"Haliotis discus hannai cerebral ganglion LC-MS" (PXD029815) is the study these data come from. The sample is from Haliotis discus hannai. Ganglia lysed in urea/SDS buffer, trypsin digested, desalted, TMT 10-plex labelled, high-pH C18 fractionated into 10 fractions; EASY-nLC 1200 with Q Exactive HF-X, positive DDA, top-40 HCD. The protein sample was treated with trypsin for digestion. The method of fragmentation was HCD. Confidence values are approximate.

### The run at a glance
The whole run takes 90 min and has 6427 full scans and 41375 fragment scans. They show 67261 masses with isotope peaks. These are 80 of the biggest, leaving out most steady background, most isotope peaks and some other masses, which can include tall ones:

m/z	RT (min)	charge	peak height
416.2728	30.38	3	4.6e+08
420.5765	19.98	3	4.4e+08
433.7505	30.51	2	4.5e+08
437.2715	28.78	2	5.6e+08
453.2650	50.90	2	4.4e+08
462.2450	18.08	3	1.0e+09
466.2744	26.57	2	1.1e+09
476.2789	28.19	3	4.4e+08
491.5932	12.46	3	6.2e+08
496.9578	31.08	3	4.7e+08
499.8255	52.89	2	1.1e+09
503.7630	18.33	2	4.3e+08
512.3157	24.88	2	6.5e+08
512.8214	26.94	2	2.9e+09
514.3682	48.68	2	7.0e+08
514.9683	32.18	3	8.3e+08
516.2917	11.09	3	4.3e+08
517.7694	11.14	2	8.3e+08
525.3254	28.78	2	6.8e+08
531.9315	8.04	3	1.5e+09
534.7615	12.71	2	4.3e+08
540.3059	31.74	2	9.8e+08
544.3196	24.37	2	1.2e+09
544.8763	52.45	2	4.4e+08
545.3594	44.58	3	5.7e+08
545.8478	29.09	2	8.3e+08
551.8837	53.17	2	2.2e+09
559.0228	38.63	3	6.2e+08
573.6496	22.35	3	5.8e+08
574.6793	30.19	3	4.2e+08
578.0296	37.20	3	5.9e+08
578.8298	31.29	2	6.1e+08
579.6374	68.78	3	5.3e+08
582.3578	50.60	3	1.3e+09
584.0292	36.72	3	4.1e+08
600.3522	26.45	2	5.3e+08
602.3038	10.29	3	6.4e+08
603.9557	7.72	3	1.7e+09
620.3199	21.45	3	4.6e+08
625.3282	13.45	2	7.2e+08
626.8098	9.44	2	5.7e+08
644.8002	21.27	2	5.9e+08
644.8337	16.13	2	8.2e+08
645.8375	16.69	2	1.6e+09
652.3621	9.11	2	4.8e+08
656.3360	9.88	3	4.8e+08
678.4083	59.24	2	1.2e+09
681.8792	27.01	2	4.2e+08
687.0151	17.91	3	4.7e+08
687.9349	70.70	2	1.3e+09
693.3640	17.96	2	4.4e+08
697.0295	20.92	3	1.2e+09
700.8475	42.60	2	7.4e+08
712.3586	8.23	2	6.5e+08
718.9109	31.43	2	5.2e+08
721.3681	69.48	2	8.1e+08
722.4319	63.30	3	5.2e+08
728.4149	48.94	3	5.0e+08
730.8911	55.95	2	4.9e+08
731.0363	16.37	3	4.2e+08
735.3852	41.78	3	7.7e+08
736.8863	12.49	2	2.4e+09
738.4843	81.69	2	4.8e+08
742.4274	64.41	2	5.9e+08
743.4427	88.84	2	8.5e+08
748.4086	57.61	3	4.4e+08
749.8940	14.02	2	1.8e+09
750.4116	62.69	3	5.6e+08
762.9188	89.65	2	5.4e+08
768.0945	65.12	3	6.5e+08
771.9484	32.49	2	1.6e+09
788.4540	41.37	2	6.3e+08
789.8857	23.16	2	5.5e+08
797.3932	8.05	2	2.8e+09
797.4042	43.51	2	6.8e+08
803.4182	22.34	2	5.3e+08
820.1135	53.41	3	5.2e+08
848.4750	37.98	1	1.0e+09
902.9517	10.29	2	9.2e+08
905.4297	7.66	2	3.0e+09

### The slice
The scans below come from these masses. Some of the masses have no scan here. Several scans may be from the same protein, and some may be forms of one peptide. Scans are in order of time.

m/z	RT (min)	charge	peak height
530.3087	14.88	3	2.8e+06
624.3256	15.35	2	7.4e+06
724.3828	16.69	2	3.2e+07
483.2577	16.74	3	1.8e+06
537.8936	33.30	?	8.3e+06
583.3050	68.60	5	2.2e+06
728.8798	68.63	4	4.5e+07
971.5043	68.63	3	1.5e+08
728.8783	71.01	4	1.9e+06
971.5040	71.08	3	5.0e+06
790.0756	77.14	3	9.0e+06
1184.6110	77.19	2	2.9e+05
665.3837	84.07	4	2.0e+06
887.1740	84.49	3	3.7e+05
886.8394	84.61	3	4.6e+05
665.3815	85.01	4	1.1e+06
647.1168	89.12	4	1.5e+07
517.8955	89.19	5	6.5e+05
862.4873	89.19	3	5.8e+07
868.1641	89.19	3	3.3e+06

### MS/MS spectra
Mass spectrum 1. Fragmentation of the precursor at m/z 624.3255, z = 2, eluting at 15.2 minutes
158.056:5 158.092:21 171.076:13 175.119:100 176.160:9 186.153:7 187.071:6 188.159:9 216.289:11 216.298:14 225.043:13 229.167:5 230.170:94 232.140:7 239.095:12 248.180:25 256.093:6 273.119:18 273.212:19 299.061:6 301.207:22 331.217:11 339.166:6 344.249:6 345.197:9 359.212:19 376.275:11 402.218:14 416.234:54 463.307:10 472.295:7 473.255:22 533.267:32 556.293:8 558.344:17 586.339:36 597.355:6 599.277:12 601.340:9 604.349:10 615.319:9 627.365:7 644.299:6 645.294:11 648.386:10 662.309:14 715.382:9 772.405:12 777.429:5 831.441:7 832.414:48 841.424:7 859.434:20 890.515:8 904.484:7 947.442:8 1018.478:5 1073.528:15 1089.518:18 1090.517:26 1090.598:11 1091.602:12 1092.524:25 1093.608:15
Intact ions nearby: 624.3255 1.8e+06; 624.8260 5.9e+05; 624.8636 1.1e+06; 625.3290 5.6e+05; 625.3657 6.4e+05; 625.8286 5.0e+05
Labelled peaks: 175.119 (y1 +R), 533.267 (y5), 662.309 (y6 +Q[+0.9840]), 832.414 (y8 +GL), 947.442 (y9 +D), 301.207 (b1 +[+229.1629]-A), 416.234 (b2 +D), 473.255 (b3 +G), 586.339 (b4 +L), 715.382 (b5 +Q[+0.9840]), 772.405 (b6 +G), 859.434 (b7 +S), 1073.528 (b9 +VD), 158.092 (y1-NH3), 273.119 (y2-NH3), 644.299 (y6-H2O), 841.424 (b7-H2O), 273.212 (a1), 558.344 (a4), 831.441 (a7), 615.319 (p-H2O 2+), 187.071 (int. Q[+0.9840]G), 230.170 (whole tag)
Proposed peptide: [+229.1629]-ADGLQ[+0.9840]GSVDR
Chance of being right: 0.99
From: Paramyosin (A0A286QYA2, Haliotis discus)

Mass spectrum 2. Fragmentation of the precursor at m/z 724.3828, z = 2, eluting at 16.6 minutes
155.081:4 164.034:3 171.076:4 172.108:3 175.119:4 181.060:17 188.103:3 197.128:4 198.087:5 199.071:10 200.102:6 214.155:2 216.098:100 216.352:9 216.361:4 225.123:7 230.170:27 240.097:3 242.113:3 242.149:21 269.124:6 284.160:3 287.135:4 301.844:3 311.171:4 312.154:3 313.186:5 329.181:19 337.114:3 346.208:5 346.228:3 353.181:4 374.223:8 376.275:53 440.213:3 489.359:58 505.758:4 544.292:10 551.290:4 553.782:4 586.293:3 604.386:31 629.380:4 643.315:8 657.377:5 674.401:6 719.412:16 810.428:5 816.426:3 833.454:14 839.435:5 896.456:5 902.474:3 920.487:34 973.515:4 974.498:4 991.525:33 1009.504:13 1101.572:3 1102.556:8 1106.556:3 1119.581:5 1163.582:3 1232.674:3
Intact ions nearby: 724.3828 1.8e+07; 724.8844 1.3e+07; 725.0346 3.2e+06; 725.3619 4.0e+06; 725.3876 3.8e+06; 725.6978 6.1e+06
Labelled peaks: 376.275 (y1 +K[+229.1629]), 489.359 (y2 +L), 604.386 (y3 +D), 719.412 (y4 +D), 833.454 (y5 +N), 920.487 (y6 +S), 991.525 (y7 +A), 1119.581 (y8 +Q), 1232.674 (y9 +L), 216.098 (b2 +SQ), 329.181 (b3 +L), 816.426 (y5-NH3), 902.474 (y6-H2O), 973.515 (y7-H2O), 974.498 (y7-NH3), 1101.572 (y8-H2O), 1102.556 (y8-NH3), 551.290 (y8-H2O 2+), 198.087 (b2-H2O), 199.071 (b2-NH3), 311.171 (b3-H2O), 312.154 (b3-NH3), 440.213 (b4-NH3), 188.103 (a2), 172.108 (int. QA-CO), 200.102 (int. QA), 214.155 (int. QL-CO), 242.149 (int. QL), 269.124 (int. QAS-H2O), 287.135 (int. QAS), 313.186 (int. LQA), 230.170 (whole tag)
Proposed peptide: SQLQASNDDLK[+229.1629]
Chance of being right: 0.99
From: Paramyosin (A0A286QYA2, Haliotis discus)

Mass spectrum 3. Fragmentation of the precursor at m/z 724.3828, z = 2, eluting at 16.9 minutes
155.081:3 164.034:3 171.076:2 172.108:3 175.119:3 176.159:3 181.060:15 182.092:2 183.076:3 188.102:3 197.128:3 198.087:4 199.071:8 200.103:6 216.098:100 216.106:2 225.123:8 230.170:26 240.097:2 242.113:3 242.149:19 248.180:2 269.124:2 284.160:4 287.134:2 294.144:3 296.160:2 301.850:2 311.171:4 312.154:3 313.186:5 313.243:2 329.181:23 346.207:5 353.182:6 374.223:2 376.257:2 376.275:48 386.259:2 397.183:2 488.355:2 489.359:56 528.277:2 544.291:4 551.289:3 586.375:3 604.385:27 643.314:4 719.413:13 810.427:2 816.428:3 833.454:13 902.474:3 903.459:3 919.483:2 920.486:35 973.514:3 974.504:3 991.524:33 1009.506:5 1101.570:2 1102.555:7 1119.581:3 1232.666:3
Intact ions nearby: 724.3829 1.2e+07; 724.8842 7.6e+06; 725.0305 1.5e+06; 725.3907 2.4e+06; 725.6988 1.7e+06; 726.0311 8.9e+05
The same precursor as scan 2 and at about the same time. Recurring here: that scan's y2, y3, y4, y5, y6, y7, y8 and y9.
Labelled peaks: 376.275 (y1 +K[+229.1629]), 489.359 (y2 +L), 604.385 (y3 +D), 719.413 (y4 +D), 833.454 (y5 +N), 920.486 (y6 +S), 991.524 (y7 +A), 1119.581 (y8 +Q), 1232.666 (y9 +L), 216.098 (b2 +SQ), 329.181 (b3 +L), 528.277 (b5 +QA), 586.375 (y3-H2O), 816.428 (y5-NH3), 902.474 (y6-H2O), 903.459 (y6-NH3), 973.514 (y7-H2O), 974.504 (y7-NH3), 1101.570 (y8-H2O), 1102.555 (y8-NH3), 551.289 (y8-H2O 2+), 198.087 (b2-H2O), 199.071 (b2-NH3), 311.171 (b3-H2O), 312.154 (b3-NH3), 188.102 (a2), 172.108 (int. QA-CO), 200.103 (int. QA), 242.149 (int. QL), 269.124 (int. QAS-H2O), 287.134 (int. QAS), 313.186 (int. LQA), 230.170 (whole tag)
Proposed peptide: SQLQASNDDLK[+229.1629]
Chance of being right: 0.99
From: Paramyosin (A0A286QYA2, Haliotis discus)

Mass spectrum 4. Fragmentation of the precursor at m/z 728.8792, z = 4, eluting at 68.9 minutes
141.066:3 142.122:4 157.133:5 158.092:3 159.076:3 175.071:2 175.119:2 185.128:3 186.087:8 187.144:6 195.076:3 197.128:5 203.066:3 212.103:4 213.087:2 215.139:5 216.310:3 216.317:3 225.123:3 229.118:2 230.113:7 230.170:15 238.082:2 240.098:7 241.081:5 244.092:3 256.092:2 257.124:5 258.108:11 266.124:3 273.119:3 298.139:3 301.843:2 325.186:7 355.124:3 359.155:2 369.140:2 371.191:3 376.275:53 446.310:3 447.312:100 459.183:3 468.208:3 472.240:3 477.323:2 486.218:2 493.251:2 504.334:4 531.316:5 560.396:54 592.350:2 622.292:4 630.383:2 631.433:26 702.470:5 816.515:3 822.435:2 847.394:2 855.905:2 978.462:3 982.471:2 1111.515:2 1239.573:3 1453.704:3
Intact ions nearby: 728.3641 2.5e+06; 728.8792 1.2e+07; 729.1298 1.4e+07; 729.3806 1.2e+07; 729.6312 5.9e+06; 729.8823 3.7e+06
Labelled peaks: 376.275 (y1 +K[+229.1629]), 447.312 (y2 +A), 560.396 (y3 +L), 631.433 (y4 +A), 702.470 (y5 +A), 816.515 (y6 +N), 215.139 (b2 +LT), 472.240 (b4 +QE), 1453.704 (b12), 855.905 (b14 2+ +QE), 197.128 (b2-H2O), 325.186 (b3-H2O), 847.394 (b14-NH3 2+), 187.144 (a2), 141.066 (int. SA-H2O), 157.133 (int. AL-CO), 158.092 (int. AN-CO), 159.076 (int. SA), 175.071 (int. DS-CO), 185.128 (int. AL), 186.087 (int. AN), 203.066 (int. DS), 212.103 (int. TQ-H2O), 229.118 (int. DL), 230.113 (int. TQ), 240.098 (int. QE-H2O), 244.092 (int. EN), 257.124 (int. ANA), 258.108 (int. QE), 266.124 (int. QH), 273.119 (int. SAN), 359.155 (int. TQE), 371.191 (int. QEL), 486.218 (int. QELD), 493.251 (int. QHQV), 230.170 (whole tag)
Proposed peptide: LTQENFDLQHQVQELDSANAALAK[+229.1629]
Chance of being right: 0.90
From: Paramyosin (A0A286QYA2, Haliotis discus)

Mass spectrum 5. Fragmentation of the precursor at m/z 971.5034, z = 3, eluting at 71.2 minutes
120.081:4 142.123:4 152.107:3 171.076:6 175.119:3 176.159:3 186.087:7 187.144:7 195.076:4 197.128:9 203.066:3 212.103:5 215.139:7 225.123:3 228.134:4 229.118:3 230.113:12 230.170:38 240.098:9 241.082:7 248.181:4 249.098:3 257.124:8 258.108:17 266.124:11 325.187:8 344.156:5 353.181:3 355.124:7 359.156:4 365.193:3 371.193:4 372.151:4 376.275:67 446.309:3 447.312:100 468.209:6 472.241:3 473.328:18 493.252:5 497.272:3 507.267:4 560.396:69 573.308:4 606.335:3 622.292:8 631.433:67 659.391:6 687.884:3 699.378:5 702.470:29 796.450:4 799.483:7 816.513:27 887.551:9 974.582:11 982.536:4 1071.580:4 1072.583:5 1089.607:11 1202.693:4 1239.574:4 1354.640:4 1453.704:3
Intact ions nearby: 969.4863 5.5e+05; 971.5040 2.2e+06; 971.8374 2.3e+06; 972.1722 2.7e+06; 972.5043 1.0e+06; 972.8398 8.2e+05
The same neutral mass as scan 4, at another charge, but 2 min later. The peaks in common include that scan's b4, b12, y1, y2, y3, y4, y5 and y6.
Labelled peaks: 376.275 (y1 +K[+229.1629]), 447.312 (y2 +A), 560.396 (y3 +L), 631.433 (y4 +A), 702.470 (y5 +A), 816.513 (y6 +N), 887.551 (y7 +A), 974.582 (y8 +S), 1089.607 (y9 +D), 1202.693 (y10 +L), 215.139 (b2 +LT), 472.241 (b4 +QE), 1354.640 (b11), 1453.704 (b12 +V), 799.483 (y6-NH3), 1072.583 (y9-NH3), 197.128 (b2-H2O), 325.187 (b3-H2O), 187.144 (a2), 186.087 (int. AN), 203.066 (int. DS), 212.103 (int. TQ-H2O), 228.134 (int. QV), 229.118 (int. DL), 230.113 (int. TQ), 240.098 (int. QE-H2O), 257.124 (int. ANA), 258.108 (int. QE), 266.124 (int. QH), 344.156 (int. SANA), 353.181 (int. QEL-H2O), 359.156 (int. TQE), 365.193 (int. HQV), 371.193 (int. QEL), 372.151 (int. QEN), 493.252 (int. QHQV), 507.267 (int. LQHQ), 120.081 (imm. F), 230.170 (whole tag)
Proposed peptide: LTQENFDLQHQVQELDSANAALAK[+229.1629]
Chance of being right: 0.99
From: Paramyosin (A0A286QYA2, Haliotis discus)

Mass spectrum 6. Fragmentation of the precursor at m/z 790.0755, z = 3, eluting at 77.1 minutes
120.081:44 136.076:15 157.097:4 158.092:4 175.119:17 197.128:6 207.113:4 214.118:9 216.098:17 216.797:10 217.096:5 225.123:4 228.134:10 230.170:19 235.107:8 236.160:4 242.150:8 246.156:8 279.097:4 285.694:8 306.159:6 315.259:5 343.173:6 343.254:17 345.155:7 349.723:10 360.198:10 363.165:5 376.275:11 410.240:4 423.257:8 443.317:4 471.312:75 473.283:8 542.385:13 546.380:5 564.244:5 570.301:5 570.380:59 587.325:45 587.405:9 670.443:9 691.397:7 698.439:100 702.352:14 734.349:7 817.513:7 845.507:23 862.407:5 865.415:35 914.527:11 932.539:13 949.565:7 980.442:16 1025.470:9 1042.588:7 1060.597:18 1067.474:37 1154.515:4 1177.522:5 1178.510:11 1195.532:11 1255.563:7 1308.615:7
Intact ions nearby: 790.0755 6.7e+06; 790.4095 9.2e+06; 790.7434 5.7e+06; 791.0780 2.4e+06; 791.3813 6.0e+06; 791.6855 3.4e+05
Labelled peaks: 175.119 (y1 +R), 246.156 (y2 +A), 360.198 (y3 +N), 473.283 (y4 +L), 587.325 (y5 +N), 702.352 (y6 +D), 865.415 (y7 +Y), 980.442 (y8 +D), 1067.474 (y9 +S), 1195.532 (y10 +Q), 1308.615 (y11 +L), 343.254 (b1 +[+229.1629]-L), 471.312 (b2 +Q), 570.380 (b3 +V), 698.439 (b4 +Q), 845.507 (b5 +F), 932.539 (b6 +S), 1060.597 (b7 +Q), 158.092 (y1-NH3), 343.173 (y3-NH3), 570.301 (y5-NH3), 1177.522 (y10-H2O), 1178.510 (y10-NH3), 914.527 (b6-H2O), 1042.588 (b7-H2O), 315.259 (a1), 443.317 (a2), 542.385 (a3), 670.443 (a4), 817.513 (a5), 207.113 (int. FS-CO), 216.098 (int. SQ), 217.096 (int. FS-H2O), 228.134 (int. QV), 235.107 (int. FS), 242.150 (int. QL), 279.097 (int. DY), 345.155 (int. QFS-H2O), 363.165 (int. QFS), 120.081 (imm. F), 136.076 (imm. Y), 230.170 (whole tag)
Proposed peptide: [+229.1629]-LQVQFSQLQSDYDNLNAR
Chance of being right: 0.99
From: Paramyosin (A0A286QYA2, Haliotis discus)

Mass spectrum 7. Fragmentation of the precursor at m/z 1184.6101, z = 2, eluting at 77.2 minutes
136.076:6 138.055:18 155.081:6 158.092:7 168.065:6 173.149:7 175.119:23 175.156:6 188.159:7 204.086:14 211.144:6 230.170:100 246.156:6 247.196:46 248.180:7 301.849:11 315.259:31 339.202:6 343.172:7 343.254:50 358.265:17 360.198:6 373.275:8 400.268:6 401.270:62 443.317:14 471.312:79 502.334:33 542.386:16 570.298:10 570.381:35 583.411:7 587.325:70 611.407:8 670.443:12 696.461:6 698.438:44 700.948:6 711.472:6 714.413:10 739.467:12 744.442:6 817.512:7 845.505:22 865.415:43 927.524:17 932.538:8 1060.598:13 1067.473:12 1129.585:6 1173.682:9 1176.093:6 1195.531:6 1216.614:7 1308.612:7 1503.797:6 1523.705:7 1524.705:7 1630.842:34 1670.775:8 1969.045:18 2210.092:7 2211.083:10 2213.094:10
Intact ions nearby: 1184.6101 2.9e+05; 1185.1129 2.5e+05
Same neutral mass as scan 6, in a different charge state and at about the same time. Recurring here: scan 6's y1, y2, y3, y5, y7, y9, y10 and y11.
Labelled peaks: 175.119 (y1 +R), 246.156 (y2 +A), 360.198 (y3 +N), 587.325 (y5 +NL), 865.415 (y7 +YD), 1067.473 (y9 +SD), 1195.531 (y10 +Q), 1308.612 (y11 +L), 1523.705 (y13 +SQ), 1670.775 (y14 +F), 343.254 (b1 +[+229.1629]-L), 471.312 (b2 +Q), 570.381 (b3 +V), 698.438 (b4 +Q), 845.505 (b5 +F), 932.538 (b6 +S), 1060.598 (b7 +Q), 1173.682 (b8 +L), 1503.797 (b11 +QSD), 158.092 (y1-NH3), 343.172 (y3-NH3), 570.298 (y5-NH3), 315.259 (a1), 443.317 (a2), 542.386 (a3), 670.443 (a4), 817.512 (a5), 1176.093 (p-NH3 2+), 136.076 (imm. Y), 230.170 (whole tag), 1524.705 (y13 M+1)
Proposed peptide: [+229.1629]-LQVQFSQLQSDYDNLNAR
Chance of being right: 0.99
From: Paramyosin (A0A286QYA2, Haliotis discus)

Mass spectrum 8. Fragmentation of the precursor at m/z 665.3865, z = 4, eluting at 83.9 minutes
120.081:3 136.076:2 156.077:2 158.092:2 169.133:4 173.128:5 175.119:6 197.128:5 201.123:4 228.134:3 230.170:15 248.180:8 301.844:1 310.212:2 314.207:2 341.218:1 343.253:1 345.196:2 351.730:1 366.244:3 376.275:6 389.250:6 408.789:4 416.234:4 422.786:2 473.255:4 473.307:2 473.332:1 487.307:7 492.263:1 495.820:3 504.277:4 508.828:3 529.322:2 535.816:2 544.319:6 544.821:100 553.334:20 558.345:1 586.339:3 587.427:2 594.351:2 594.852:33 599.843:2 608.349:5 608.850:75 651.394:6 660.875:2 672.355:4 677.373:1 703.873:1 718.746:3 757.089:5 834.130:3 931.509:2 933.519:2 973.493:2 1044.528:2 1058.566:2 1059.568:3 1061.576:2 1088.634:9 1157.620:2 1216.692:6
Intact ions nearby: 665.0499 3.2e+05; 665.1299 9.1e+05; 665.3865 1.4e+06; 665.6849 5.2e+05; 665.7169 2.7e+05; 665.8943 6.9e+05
Labelled peaks: 175.119 (y1 +R), 389.250 (y3 +LT), 504.277 (y4 +D), 529.322 (y11 3+), 416.234 (b2 +[+229.1629]-AD), 473.255 (b3 +G), 586.339 (b4 +L), 718.746 (b16 3+), 757.089 (b17 3+ +D), 158.092 (y1-NH3), 558.345 (a4), 660.875 (p-NH3 4+), 230.170 (whole tag)
Proposed peptide: [+229.1629]-ADGLQGSVDRLK[+229.1629]LQVDDLTR selected as M+1
Chance of being right: 0.50
From: Paramyosin (A0A286QYA2, Haliotis discus), if the peptide is right

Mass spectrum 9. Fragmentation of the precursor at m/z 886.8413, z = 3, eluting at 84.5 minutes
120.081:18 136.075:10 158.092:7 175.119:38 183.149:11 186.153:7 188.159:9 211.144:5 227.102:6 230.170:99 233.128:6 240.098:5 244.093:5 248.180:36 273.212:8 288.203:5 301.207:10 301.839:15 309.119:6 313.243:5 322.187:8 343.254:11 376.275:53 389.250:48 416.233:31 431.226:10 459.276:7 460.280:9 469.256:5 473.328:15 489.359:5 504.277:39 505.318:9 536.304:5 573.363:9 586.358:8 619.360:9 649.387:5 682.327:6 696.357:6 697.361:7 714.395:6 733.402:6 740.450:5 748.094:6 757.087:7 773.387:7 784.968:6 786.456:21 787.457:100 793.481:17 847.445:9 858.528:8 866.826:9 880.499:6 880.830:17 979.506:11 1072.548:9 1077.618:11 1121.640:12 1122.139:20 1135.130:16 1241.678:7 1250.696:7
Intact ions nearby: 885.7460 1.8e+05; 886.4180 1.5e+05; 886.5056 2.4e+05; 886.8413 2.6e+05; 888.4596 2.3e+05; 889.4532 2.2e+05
Labelled peaks: 175.119 (y1 +R), 389.250 (y3 +LT), 504.277 (y4 +D), 793.481 (y11 2+), 1121.640 (y18 2+), 748.094 (y18 3+), 301.207 (b1 +[+229.1629]-A), 416.233 (b2 +D), 714.395 (b5 +GLQ), 1072.548 (b9), 1077.618 (b16 2+), 1135.130 (b17 2+ +D), 158.092 (y1-NH3), 784.968 (y11-NH3 2+), 273.212 (a1), 880.499 (p-H2O 3+), 880.830 (p-NH3 3+), 230.170 (whole tag), 1122.139 (y18 2+ M+1)
Proposed peptide: [+229.1629]-ADGLQGSVDRLK[+229.1629]LQVDDLTR selected as M+1
Chance of being right: 0.85
From: Paramyosin (A0A286QYA2, Haliotis discus)

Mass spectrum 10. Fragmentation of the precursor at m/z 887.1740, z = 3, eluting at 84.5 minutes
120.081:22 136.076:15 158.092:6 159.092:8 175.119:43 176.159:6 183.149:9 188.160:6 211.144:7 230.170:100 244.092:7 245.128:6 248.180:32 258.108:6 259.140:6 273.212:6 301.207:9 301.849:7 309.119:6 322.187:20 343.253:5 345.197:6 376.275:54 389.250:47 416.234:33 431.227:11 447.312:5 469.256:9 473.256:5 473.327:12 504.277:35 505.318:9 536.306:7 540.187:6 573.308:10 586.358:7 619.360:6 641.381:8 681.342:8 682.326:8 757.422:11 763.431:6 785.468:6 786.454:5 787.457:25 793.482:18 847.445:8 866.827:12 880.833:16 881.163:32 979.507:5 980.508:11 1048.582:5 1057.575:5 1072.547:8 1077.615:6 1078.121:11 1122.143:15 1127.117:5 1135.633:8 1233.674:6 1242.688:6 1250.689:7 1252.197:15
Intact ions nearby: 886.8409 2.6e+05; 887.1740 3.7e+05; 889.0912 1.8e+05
Labelled peaks: 175.119 (y1 +R), 389.250 (y3 +LT), 504.277 (y4 +D), 793.482 (y11 2+), 301.207 (b1 +[+229.1629]-A), 416.234 (b2 +D), 473.256 (b3 +G), 1072.547 (b9), 1077.615 (b16 2+), 158.092 (y1-NH3), 259.140 (y2-NH3), 1233.674 (b19-NH3 2+), 273.212 (a1), 880.833 (p-NH3 3+), 230.170 (whole tag), 881.163 (p-NH3 3+ M+1), 1078.121 (b16 2+ M+1)
Proposed peptide: [+229.1629]-ADGLQGSVDRLK[+229.1629]LQVDDLTR selected as M+2
Chance of being right: 0.90
From: Paramyosin (A0A286QYA2, Haliotis discus)

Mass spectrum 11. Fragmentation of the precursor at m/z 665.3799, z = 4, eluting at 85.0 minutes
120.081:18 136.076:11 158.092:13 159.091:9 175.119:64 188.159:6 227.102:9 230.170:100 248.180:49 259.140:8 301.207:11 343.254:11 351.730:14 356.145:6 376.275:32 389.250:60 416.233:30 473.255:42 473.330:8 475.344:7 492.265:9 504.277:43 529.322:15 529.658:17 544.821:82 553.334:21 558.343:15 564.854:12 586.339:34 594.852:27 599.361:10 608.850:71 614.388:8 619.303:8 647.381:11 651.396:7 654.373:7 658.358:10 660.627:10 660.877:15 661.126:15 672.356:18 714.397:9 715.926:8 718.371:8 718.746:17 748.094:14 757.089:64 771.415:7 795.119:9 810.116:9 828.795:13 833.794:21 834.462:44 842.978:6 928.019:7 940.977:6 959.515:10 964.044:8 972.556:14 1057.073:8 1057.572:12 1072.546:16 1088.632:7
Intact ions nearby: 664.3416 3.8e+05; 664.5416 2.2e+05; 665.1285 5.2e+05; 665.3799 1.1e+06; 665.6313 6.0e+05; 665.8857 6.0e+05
Labelled peaks: 175.119 (y1 +R), 389.250 (y3 +LT), 504.277 (y4 +D), 619.303 (y5 +D), 718.371 (y6 +V), 959.515 (y8 +LQ), 529.322 (y11 3+ +RLK[+229.1629]), 972.556 (y15 2+), 748.094 (y18 3+ +GLQ), 301.207 (b1 +[+229.1629]-A), 416.233 (b2 +D), 473.255 (b3 +G), 586.339 (b4 +L), 714.397 (b5 +Q), 771.415 (b6 +G), 1072.546 (b9 +SVD), 647.381 (b14 3+), 718.746 (b16 3+ +VD), 757.089 (b17 3+ +D), 158.092 (y1-NH3), 259.140 (y2-NH3), 964.044 (y15-NH3 2+), 558.343 (a4), 660.627 (p-H2O 4+), 660.877 (p-NH3 4+), 230.170 (whole tag), 529.658 (y11 3+ M+1), 661.126 (p-NH3 4+ M+1)
Proposed peptide: [+229.1629]-ADGLQGSVDRLK[+229.1629]LQVDDLTR selected as M+1
Chance of being right: 0.99
From: Paramyosin (A0A286QYA2, Haliotis discus)

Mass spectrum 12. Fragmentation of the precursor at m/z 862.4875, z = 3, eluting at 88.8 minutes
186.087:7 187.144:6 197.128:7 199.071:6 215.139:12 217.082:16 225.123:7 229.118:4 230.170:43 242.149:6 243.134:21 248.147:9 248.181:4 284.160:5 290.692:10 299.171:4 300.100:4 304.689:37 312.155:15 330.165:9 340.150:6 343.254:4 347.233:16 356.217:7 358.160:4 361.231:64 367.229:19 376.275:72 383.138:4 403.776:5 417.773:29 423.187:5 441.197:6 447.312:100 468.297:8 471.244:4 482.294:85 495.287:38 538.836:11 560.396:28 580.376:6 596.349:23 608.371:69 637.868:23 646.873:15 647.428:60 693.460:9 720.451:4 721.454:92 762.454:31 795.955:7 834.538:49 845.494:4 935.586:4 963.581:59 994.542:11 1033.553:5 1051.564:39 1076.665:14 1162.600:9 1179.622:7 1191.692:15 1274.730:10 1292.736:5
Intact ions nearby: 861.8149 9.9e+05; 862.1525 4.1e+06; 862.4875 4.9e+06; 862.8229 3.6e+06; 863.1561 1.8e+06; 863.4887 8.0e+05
Labelled peaks: 376.275 (y1 +K[+229.1629]), 447.312 (y2 +A), 560.396 (y3 +L), 647.428 (y4 +S), 762.454 (y5 +D), 994.542 (y7 +MT), 1051.564 (y8 +G), 1179.622 (y9 +Q), 367.229 (b1 +[+229.1629]-H), 495.287 (b2 +Q), 248.147 (b2 2+), 608.371 (b3 +L), 304.689 (b3 2+), 721.454 (b4 +I), 361.231 (b4 2+), 834.538 (b5 +I), 417.773 (b5 2+), 963.581 (b6 +E), 482.294 (b6 2+), 1076.665 (b7 +I), 538.836 (b7 2+), 1191.692 (b8 +D), 596.349 (b8 2+), 1292.736 (b9 +T), 646.873 (b9 2+), 795.955 (b12 2+ +LQG), 845.494 (y6-H2O), 1033.553 (y8-H2O), 1162.600 (y9-NH3), 1274.730 (b9-H2O), 637.868 (b9-H2O 2+), 580.376 (a3), 693.460 (a4), 935.586 (a6), 186.087 (int. QG), 187.144 (int. TL-CO), 197.128 (int. TL-H2O), 199.071 (int. DT-H2O), 215.139 (int. TL), 217.082 (int. DT), 225.123 (int. IE-H2O), 229.118 (int. ID), 242.149 (int. QL), 243.134 (int. IE), 299.171 (int. LQG), 312.155 (int. IDT-H2O), 330.165 (int. IDT), 340.150 (int. EID-H2O), 356.217 (int. IIE), 358.160 (int. EID), 471.244 (int. IEID), 230.170 (whole tag)
Proposed peptide: [+229.1629]-HQLIIEIDTLQGMTDSLAK[+229.1629] selected as M+1
Chance of being right: 0.99
From: Paramyosin (A0A286QYA2, Haliotis discus)

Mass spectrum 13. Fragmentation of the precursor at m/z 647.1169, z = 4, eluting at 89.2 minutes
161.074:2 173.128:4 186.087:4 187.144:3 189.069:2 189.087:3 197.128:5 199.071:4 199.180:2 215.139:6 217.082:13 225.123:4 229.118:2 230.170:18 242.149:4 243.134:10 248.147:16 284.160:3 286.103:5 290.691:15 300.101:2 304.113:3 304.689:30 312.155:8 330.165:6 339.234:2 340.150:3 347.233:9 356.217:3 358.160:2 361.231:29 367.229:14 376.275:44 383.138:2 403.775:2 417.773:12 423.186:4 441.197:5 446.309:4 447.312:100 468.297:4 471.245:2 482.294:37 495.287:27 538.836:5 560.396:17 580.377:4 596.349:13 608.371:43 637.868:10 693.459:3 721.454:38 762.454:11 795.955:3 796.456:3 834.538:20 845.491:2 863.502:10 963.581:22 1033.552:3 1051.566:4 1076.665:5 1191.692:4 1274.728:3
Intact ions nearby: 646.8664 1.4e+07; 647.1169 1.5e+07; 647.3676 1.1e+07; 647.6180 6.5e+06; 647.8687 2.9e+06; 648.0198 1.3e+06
Labelled peaks: 376.275 (y1 +K[+229.1629]), 447.312 (y2 +A), 560.396 (y3 +L), 762.454 (y5 +DS), 863.502 (y6 +T), 1051.566 (y8 +GM), 367.229 (b1 +[+229.1629]-H), 495.287 (b2 +Q), 248.147 (b2 2+), 608.371 (b3 +L), 304.689 (b3 2+), 721.454 (b4 +I), 361.231 (b4 2+), 834.538 (b5 +I), 417.773 (b5 2+), 963.581 (b6 +E), 482.294 (b6 2+), 1076.665 (b7 +I), 538.836 (b7 2+), 1191.692 (b8 +D), 596.349 (b8 2+), 795.955 (b12 2+), 845.491 (y6-H2O), 1033.552 (y8-H2O), 1274.728 (b9-H2O), 637.868 (b9-H2O 2+), 339.234 (a1), 580.377 (a3), 693.459 (a4), 161.074 (int. GM-CO), 186.087 (int. QG), 187.144 (int. TL-CO), 189.069 (int. GM), 189.087 (int. DT-CO), 197.128 (int. TL-H2O), 199.071 (int. DT-H2O), 215.139 (int. TL), 217.082 (int. DT), 225.123 (int. IE-H2O), 229.118 (int. ID), 242.149 (int. QL), 243.134 (int. IE), 286.103 (int. TDS-H2O), 304.113 (int. TDS), 312.155 (int. IDT-H2O), 330.165 (int. IDT), 340.150 (int. EID-H2O), 356.217 (int. IIE), 358.160 (int. EID), 471.245 (int. IEID), 230.170 (whole tag), 796.456 (b12 2+ M+1)
Proposed peptide: [+229.1629]-HQLIIEIDTLQGMTDSLAK[+229.1629] selected as M+1
Chance of being right: 0.99
From: Paramyosin (A0A286QYA2, Haliotis discus)

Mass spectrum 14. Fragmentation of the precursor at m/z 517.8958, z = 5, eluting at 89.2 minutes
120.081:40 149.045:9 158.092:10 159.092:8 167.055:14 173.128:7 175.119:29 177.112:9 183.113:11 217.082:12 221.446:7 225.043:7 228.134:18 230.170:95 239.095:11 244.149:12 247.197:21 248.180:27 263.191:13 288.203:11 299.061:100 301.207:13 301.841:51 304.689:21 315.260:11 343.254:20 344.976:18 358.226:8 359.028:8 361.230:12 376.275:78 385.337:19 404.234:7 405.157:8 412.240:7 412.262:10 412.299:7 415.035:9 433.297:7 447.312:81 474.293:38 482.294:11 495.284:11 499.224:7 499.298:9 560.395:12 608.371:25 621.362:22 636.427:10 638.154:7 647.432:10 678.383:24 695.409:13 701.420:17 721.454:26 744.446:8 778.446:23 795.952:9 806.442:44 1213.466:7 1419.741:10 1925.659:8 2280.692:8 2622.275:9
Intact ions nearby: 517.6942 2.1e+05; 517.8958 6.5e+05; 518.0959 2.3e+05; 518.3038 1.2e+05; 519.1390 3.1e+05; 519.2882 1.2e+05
Labelled peaks: 376.275 (y1 +K[+229.1629]), 447.312 (y2 +A), 560.395 (y3 +L), 647.432 (y4 +S), 495.284 (b2 +[+229.1629]-HQ), 608.371 (b3 +L), 304.689 (b3 2+), 721.454 (b4 +I), 361.230 (b4 2+), 482.294 (b6 2+ +IE), 795.952 (b12 2+), 744.446 (y5-H2O), 230.170 (whole tag)
Proposed peptide: [+229.1629]-HQLIIEIDTLQGMTDSLAK[+229.1629] selected as M+1
Chance of being right: 0.98
From: Paramyosin (A0A286QYA2, Haliotis discus)

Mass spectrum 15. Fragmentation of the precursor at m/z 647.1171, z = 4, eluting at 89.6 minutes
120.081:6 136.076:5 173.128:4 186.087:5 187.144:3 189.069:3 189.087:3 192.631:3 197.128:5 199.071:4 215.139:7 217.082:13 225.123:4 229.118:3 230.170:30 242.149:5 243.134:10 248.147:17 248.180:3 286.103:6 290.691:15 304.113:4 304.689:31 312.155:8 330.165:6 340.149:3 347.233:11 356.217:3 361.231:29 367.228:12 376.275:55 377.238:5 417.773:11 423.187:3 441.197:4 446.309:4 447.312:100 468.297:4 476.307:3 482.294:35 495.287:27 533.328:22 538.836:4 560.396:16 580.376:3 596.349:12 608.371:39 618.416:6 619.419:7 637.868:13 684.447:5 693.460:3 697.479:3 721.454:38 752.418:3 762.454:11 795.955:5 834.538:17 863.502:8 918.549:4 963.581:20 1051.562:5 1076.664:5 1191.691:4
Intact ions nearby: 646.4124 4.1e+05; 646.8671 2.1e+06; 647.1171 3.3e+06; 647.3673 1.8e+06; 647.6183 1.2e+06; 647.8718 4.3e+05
Labelled peaks: 376.275 (y1 +K[+229.1629]), 447.312 (y2 +A), 560.396 (y3 +L), 762.454 (y5 +DS), 863.502 (y6 +T), 1051.562 (y8 +GM), 367.228 (b1 +[+229.1629]-H), 495.287 (b2 +Q), 248.147 (b2 2+), 608.371 (b3 +L), 304.689 (b3 2+), 721.454 (b4 +I), 361.231 (b4 2+), 834.538 (b5 +I), 417.773 (b5 2+), 963.581 (b6 +E), 482.294 (b6 2+), 1076.664 (b7 +I), 538.836 (b7 2+), 1191.691 (b8 +D), 596.349 (b8 2+), 795.955 (b12 2+), 637.868 (b9-H2O 2+), 580.376 (a3), 693.460 (a4), 186.087 (int. QG), 187.144 (int. TL-CO), 189.069 (int. GM), 189.087 (int. DT-CO), 197.128 (int. TL-H2O), 199.071 (int. DT-H2O), 215.139 (int. TL), 217.082 (int. DT), 225.123 (int. IE-H2O), 229.118 (int. ID), 242.149 (int. QL), 243.134 (int. IE), 286.103 (int. TDS-H2O), 304.113 (int. TDS), 312.155 (int. IDT-H2O), 330.165 (int. IDT), 356.217 (int. IIE), 230.170 (whole tag)
Proposed peptide: [+229.1629]-HQLIIEIDTLQGMTDSLAK[+229.1629] selected as M+1
Chance of being right: 0.99
From: Paramyosin (A0A286QYA2, Haliotis discus)

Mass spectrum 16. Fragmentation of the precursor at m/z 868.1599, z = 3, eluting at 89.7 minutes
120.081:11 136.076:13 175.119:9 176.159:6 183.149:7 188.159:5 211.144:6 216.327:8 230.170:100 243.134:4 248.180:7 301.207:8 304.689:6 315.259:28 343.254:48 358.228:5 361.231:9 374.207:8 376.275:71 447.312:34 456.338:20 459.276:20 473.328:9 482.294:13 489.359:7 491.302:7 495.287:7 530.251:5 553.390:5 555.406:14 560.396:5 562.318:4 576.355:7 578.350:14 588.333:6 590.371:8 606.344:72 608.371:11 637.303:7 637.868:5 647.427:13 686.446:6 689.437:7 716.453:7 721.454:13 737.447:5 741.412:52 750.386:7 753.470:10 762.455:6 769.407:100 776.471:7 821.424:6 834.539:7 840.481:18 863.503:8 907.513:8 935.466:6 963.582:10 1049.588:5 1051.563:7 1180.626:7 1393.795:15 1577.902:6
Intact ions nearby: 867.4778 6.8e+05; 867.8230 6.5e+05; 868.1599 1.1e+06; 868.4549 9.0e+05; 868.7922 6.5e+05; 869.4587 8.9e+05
Labelled peaks: 376.275 (y1 +K[+229.1629]), 447.312 (y2 +A), 560.396 (y3 +L), 647.427 (y4 +S), 762.455 (y5 +D), 863.503 (y6 +T), 495.287 (b2 +[+229.1629]-HQ), 608.371 (b3 +L), 304.689 (b3 2+), 721.454 (b4 +I), 361.231 (b4 2+), 834.539 (b5 +I), 963.582 (b6 +E), 482.294 (b6 2+), 637.868 (b9-H2O 2+), 230.170 (whole tag)
Proposed peptide: [+229.1629]-HQLIIEIDTLQGM[+15.9949]TDSLAK[+229.1629] selected as M+2
Chance of being right: 0.90
From: Paramyosin (A0A286QYA2, Haliotis discus)

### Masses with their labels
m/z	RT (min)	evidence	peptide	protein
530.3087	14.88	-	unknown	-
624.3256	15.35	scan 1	[+229.1629]-ADGLQ[+0.9840]GSVDR	Paramyosin (A0A286QYA2)
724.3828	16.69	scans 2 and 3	SQLQASNDDLK[+229.1629]	Paramyosin (A0A286QYA2)
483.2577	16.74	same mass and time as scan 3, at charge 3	SQLQASNDDLK[+229.1629]	Paramyosin (A0A286QYA2)
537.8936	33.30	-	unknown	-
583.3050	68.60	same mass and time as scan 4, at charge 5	LTQENFDLQHQVQELDSANAALAK[+229.1629]	Paramyosin (A0A286QYA2)
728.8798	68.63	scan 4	LTQENFDLQHQVQELDSANAALAK[+229.1629]	Paramyosin (A0A286QYA2)
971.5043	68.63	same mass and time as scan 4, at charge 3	LTQENFDLQHQVQELDSANAALAK[+229.1629]	Paramyosin (A0A286QYA2)
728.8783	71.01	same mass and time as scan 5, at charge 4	LTQENFDLQHQVQELDSANAALAK[+229.1629]	Paramyosin (A0A286QYA2)
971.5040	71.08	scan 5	LTQENFDLQHQVQELDSANAALAK[+229.1629]	Paramyosin (A0A286QYA2)
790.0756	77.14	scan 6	[+229.1629]-LQVQFSQLQSDYDNLNAR	Paramyosin (A0A286QYA2)
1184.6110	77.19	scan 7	[+229.1629]-LQVQFSQLQSDYDNLNAR	Paramyosin (A0A286QYA2)
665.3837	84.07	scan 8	[+229.1629]-ADGLQGSVDRLK[+229.1629]LQVDDLTR selected as M+1 (only a guess)	Paramyosin (A0A286QYA2), if the peptide is right
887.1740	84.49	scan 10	[+229.1629]-ADGLQGSVDRLK[+229.1629]LQVDDLTR selected as M+2	Paramyosin (A0A286QYA2)
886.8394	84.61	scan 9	[+229.1629]-ADGLQGSVDRLK[+229.1629]LQVDDLTR selected as M+1	Paramyosin (A0A286QYA2)
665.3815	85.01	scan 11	[+229.1629]-ADGLQGSVDRLK[+229.1629]LQVDDLTR selected as M+1	Paramyosin (A0A286QYA2)
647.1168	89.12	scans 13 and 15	[+229.1629]-HQLIIEIDTLQGMTDSLAK[+229.1629] selected as M+1	Paramyosin (A0A286QYA2)
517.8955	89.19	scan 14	[+229.1629]-HQLIIEIDTLQGMTDSLAK[+229.1629] selected as M+1	Paramyosin (A0A286QYA2)
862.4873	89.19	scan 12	[+229.1629]-HQLIIEIDTLQGMTDSLAK[+229.1629] selected as M+1	Paramyosin (A0A286QYA2)
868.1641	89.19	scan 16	[+229.1629]-HQLIIEIDTLQGM[+15.9949]TDSLAK[+229.1629] selected as M+2	Paramyosin (A0A286QYA2)

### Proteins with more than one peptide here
- Scans 1, 2, 3, 4, 5, 6, 7, 9, 10, 11, 12, 13, 14, 15 and 16: 6 peptides of Paramyosin (A0A286QYA2, Haliotis discus). These scans cover residues 144-162, 171-190, 202-225, 228-238 and 251-268 of its 860 residues. Scan 8 may belong here too.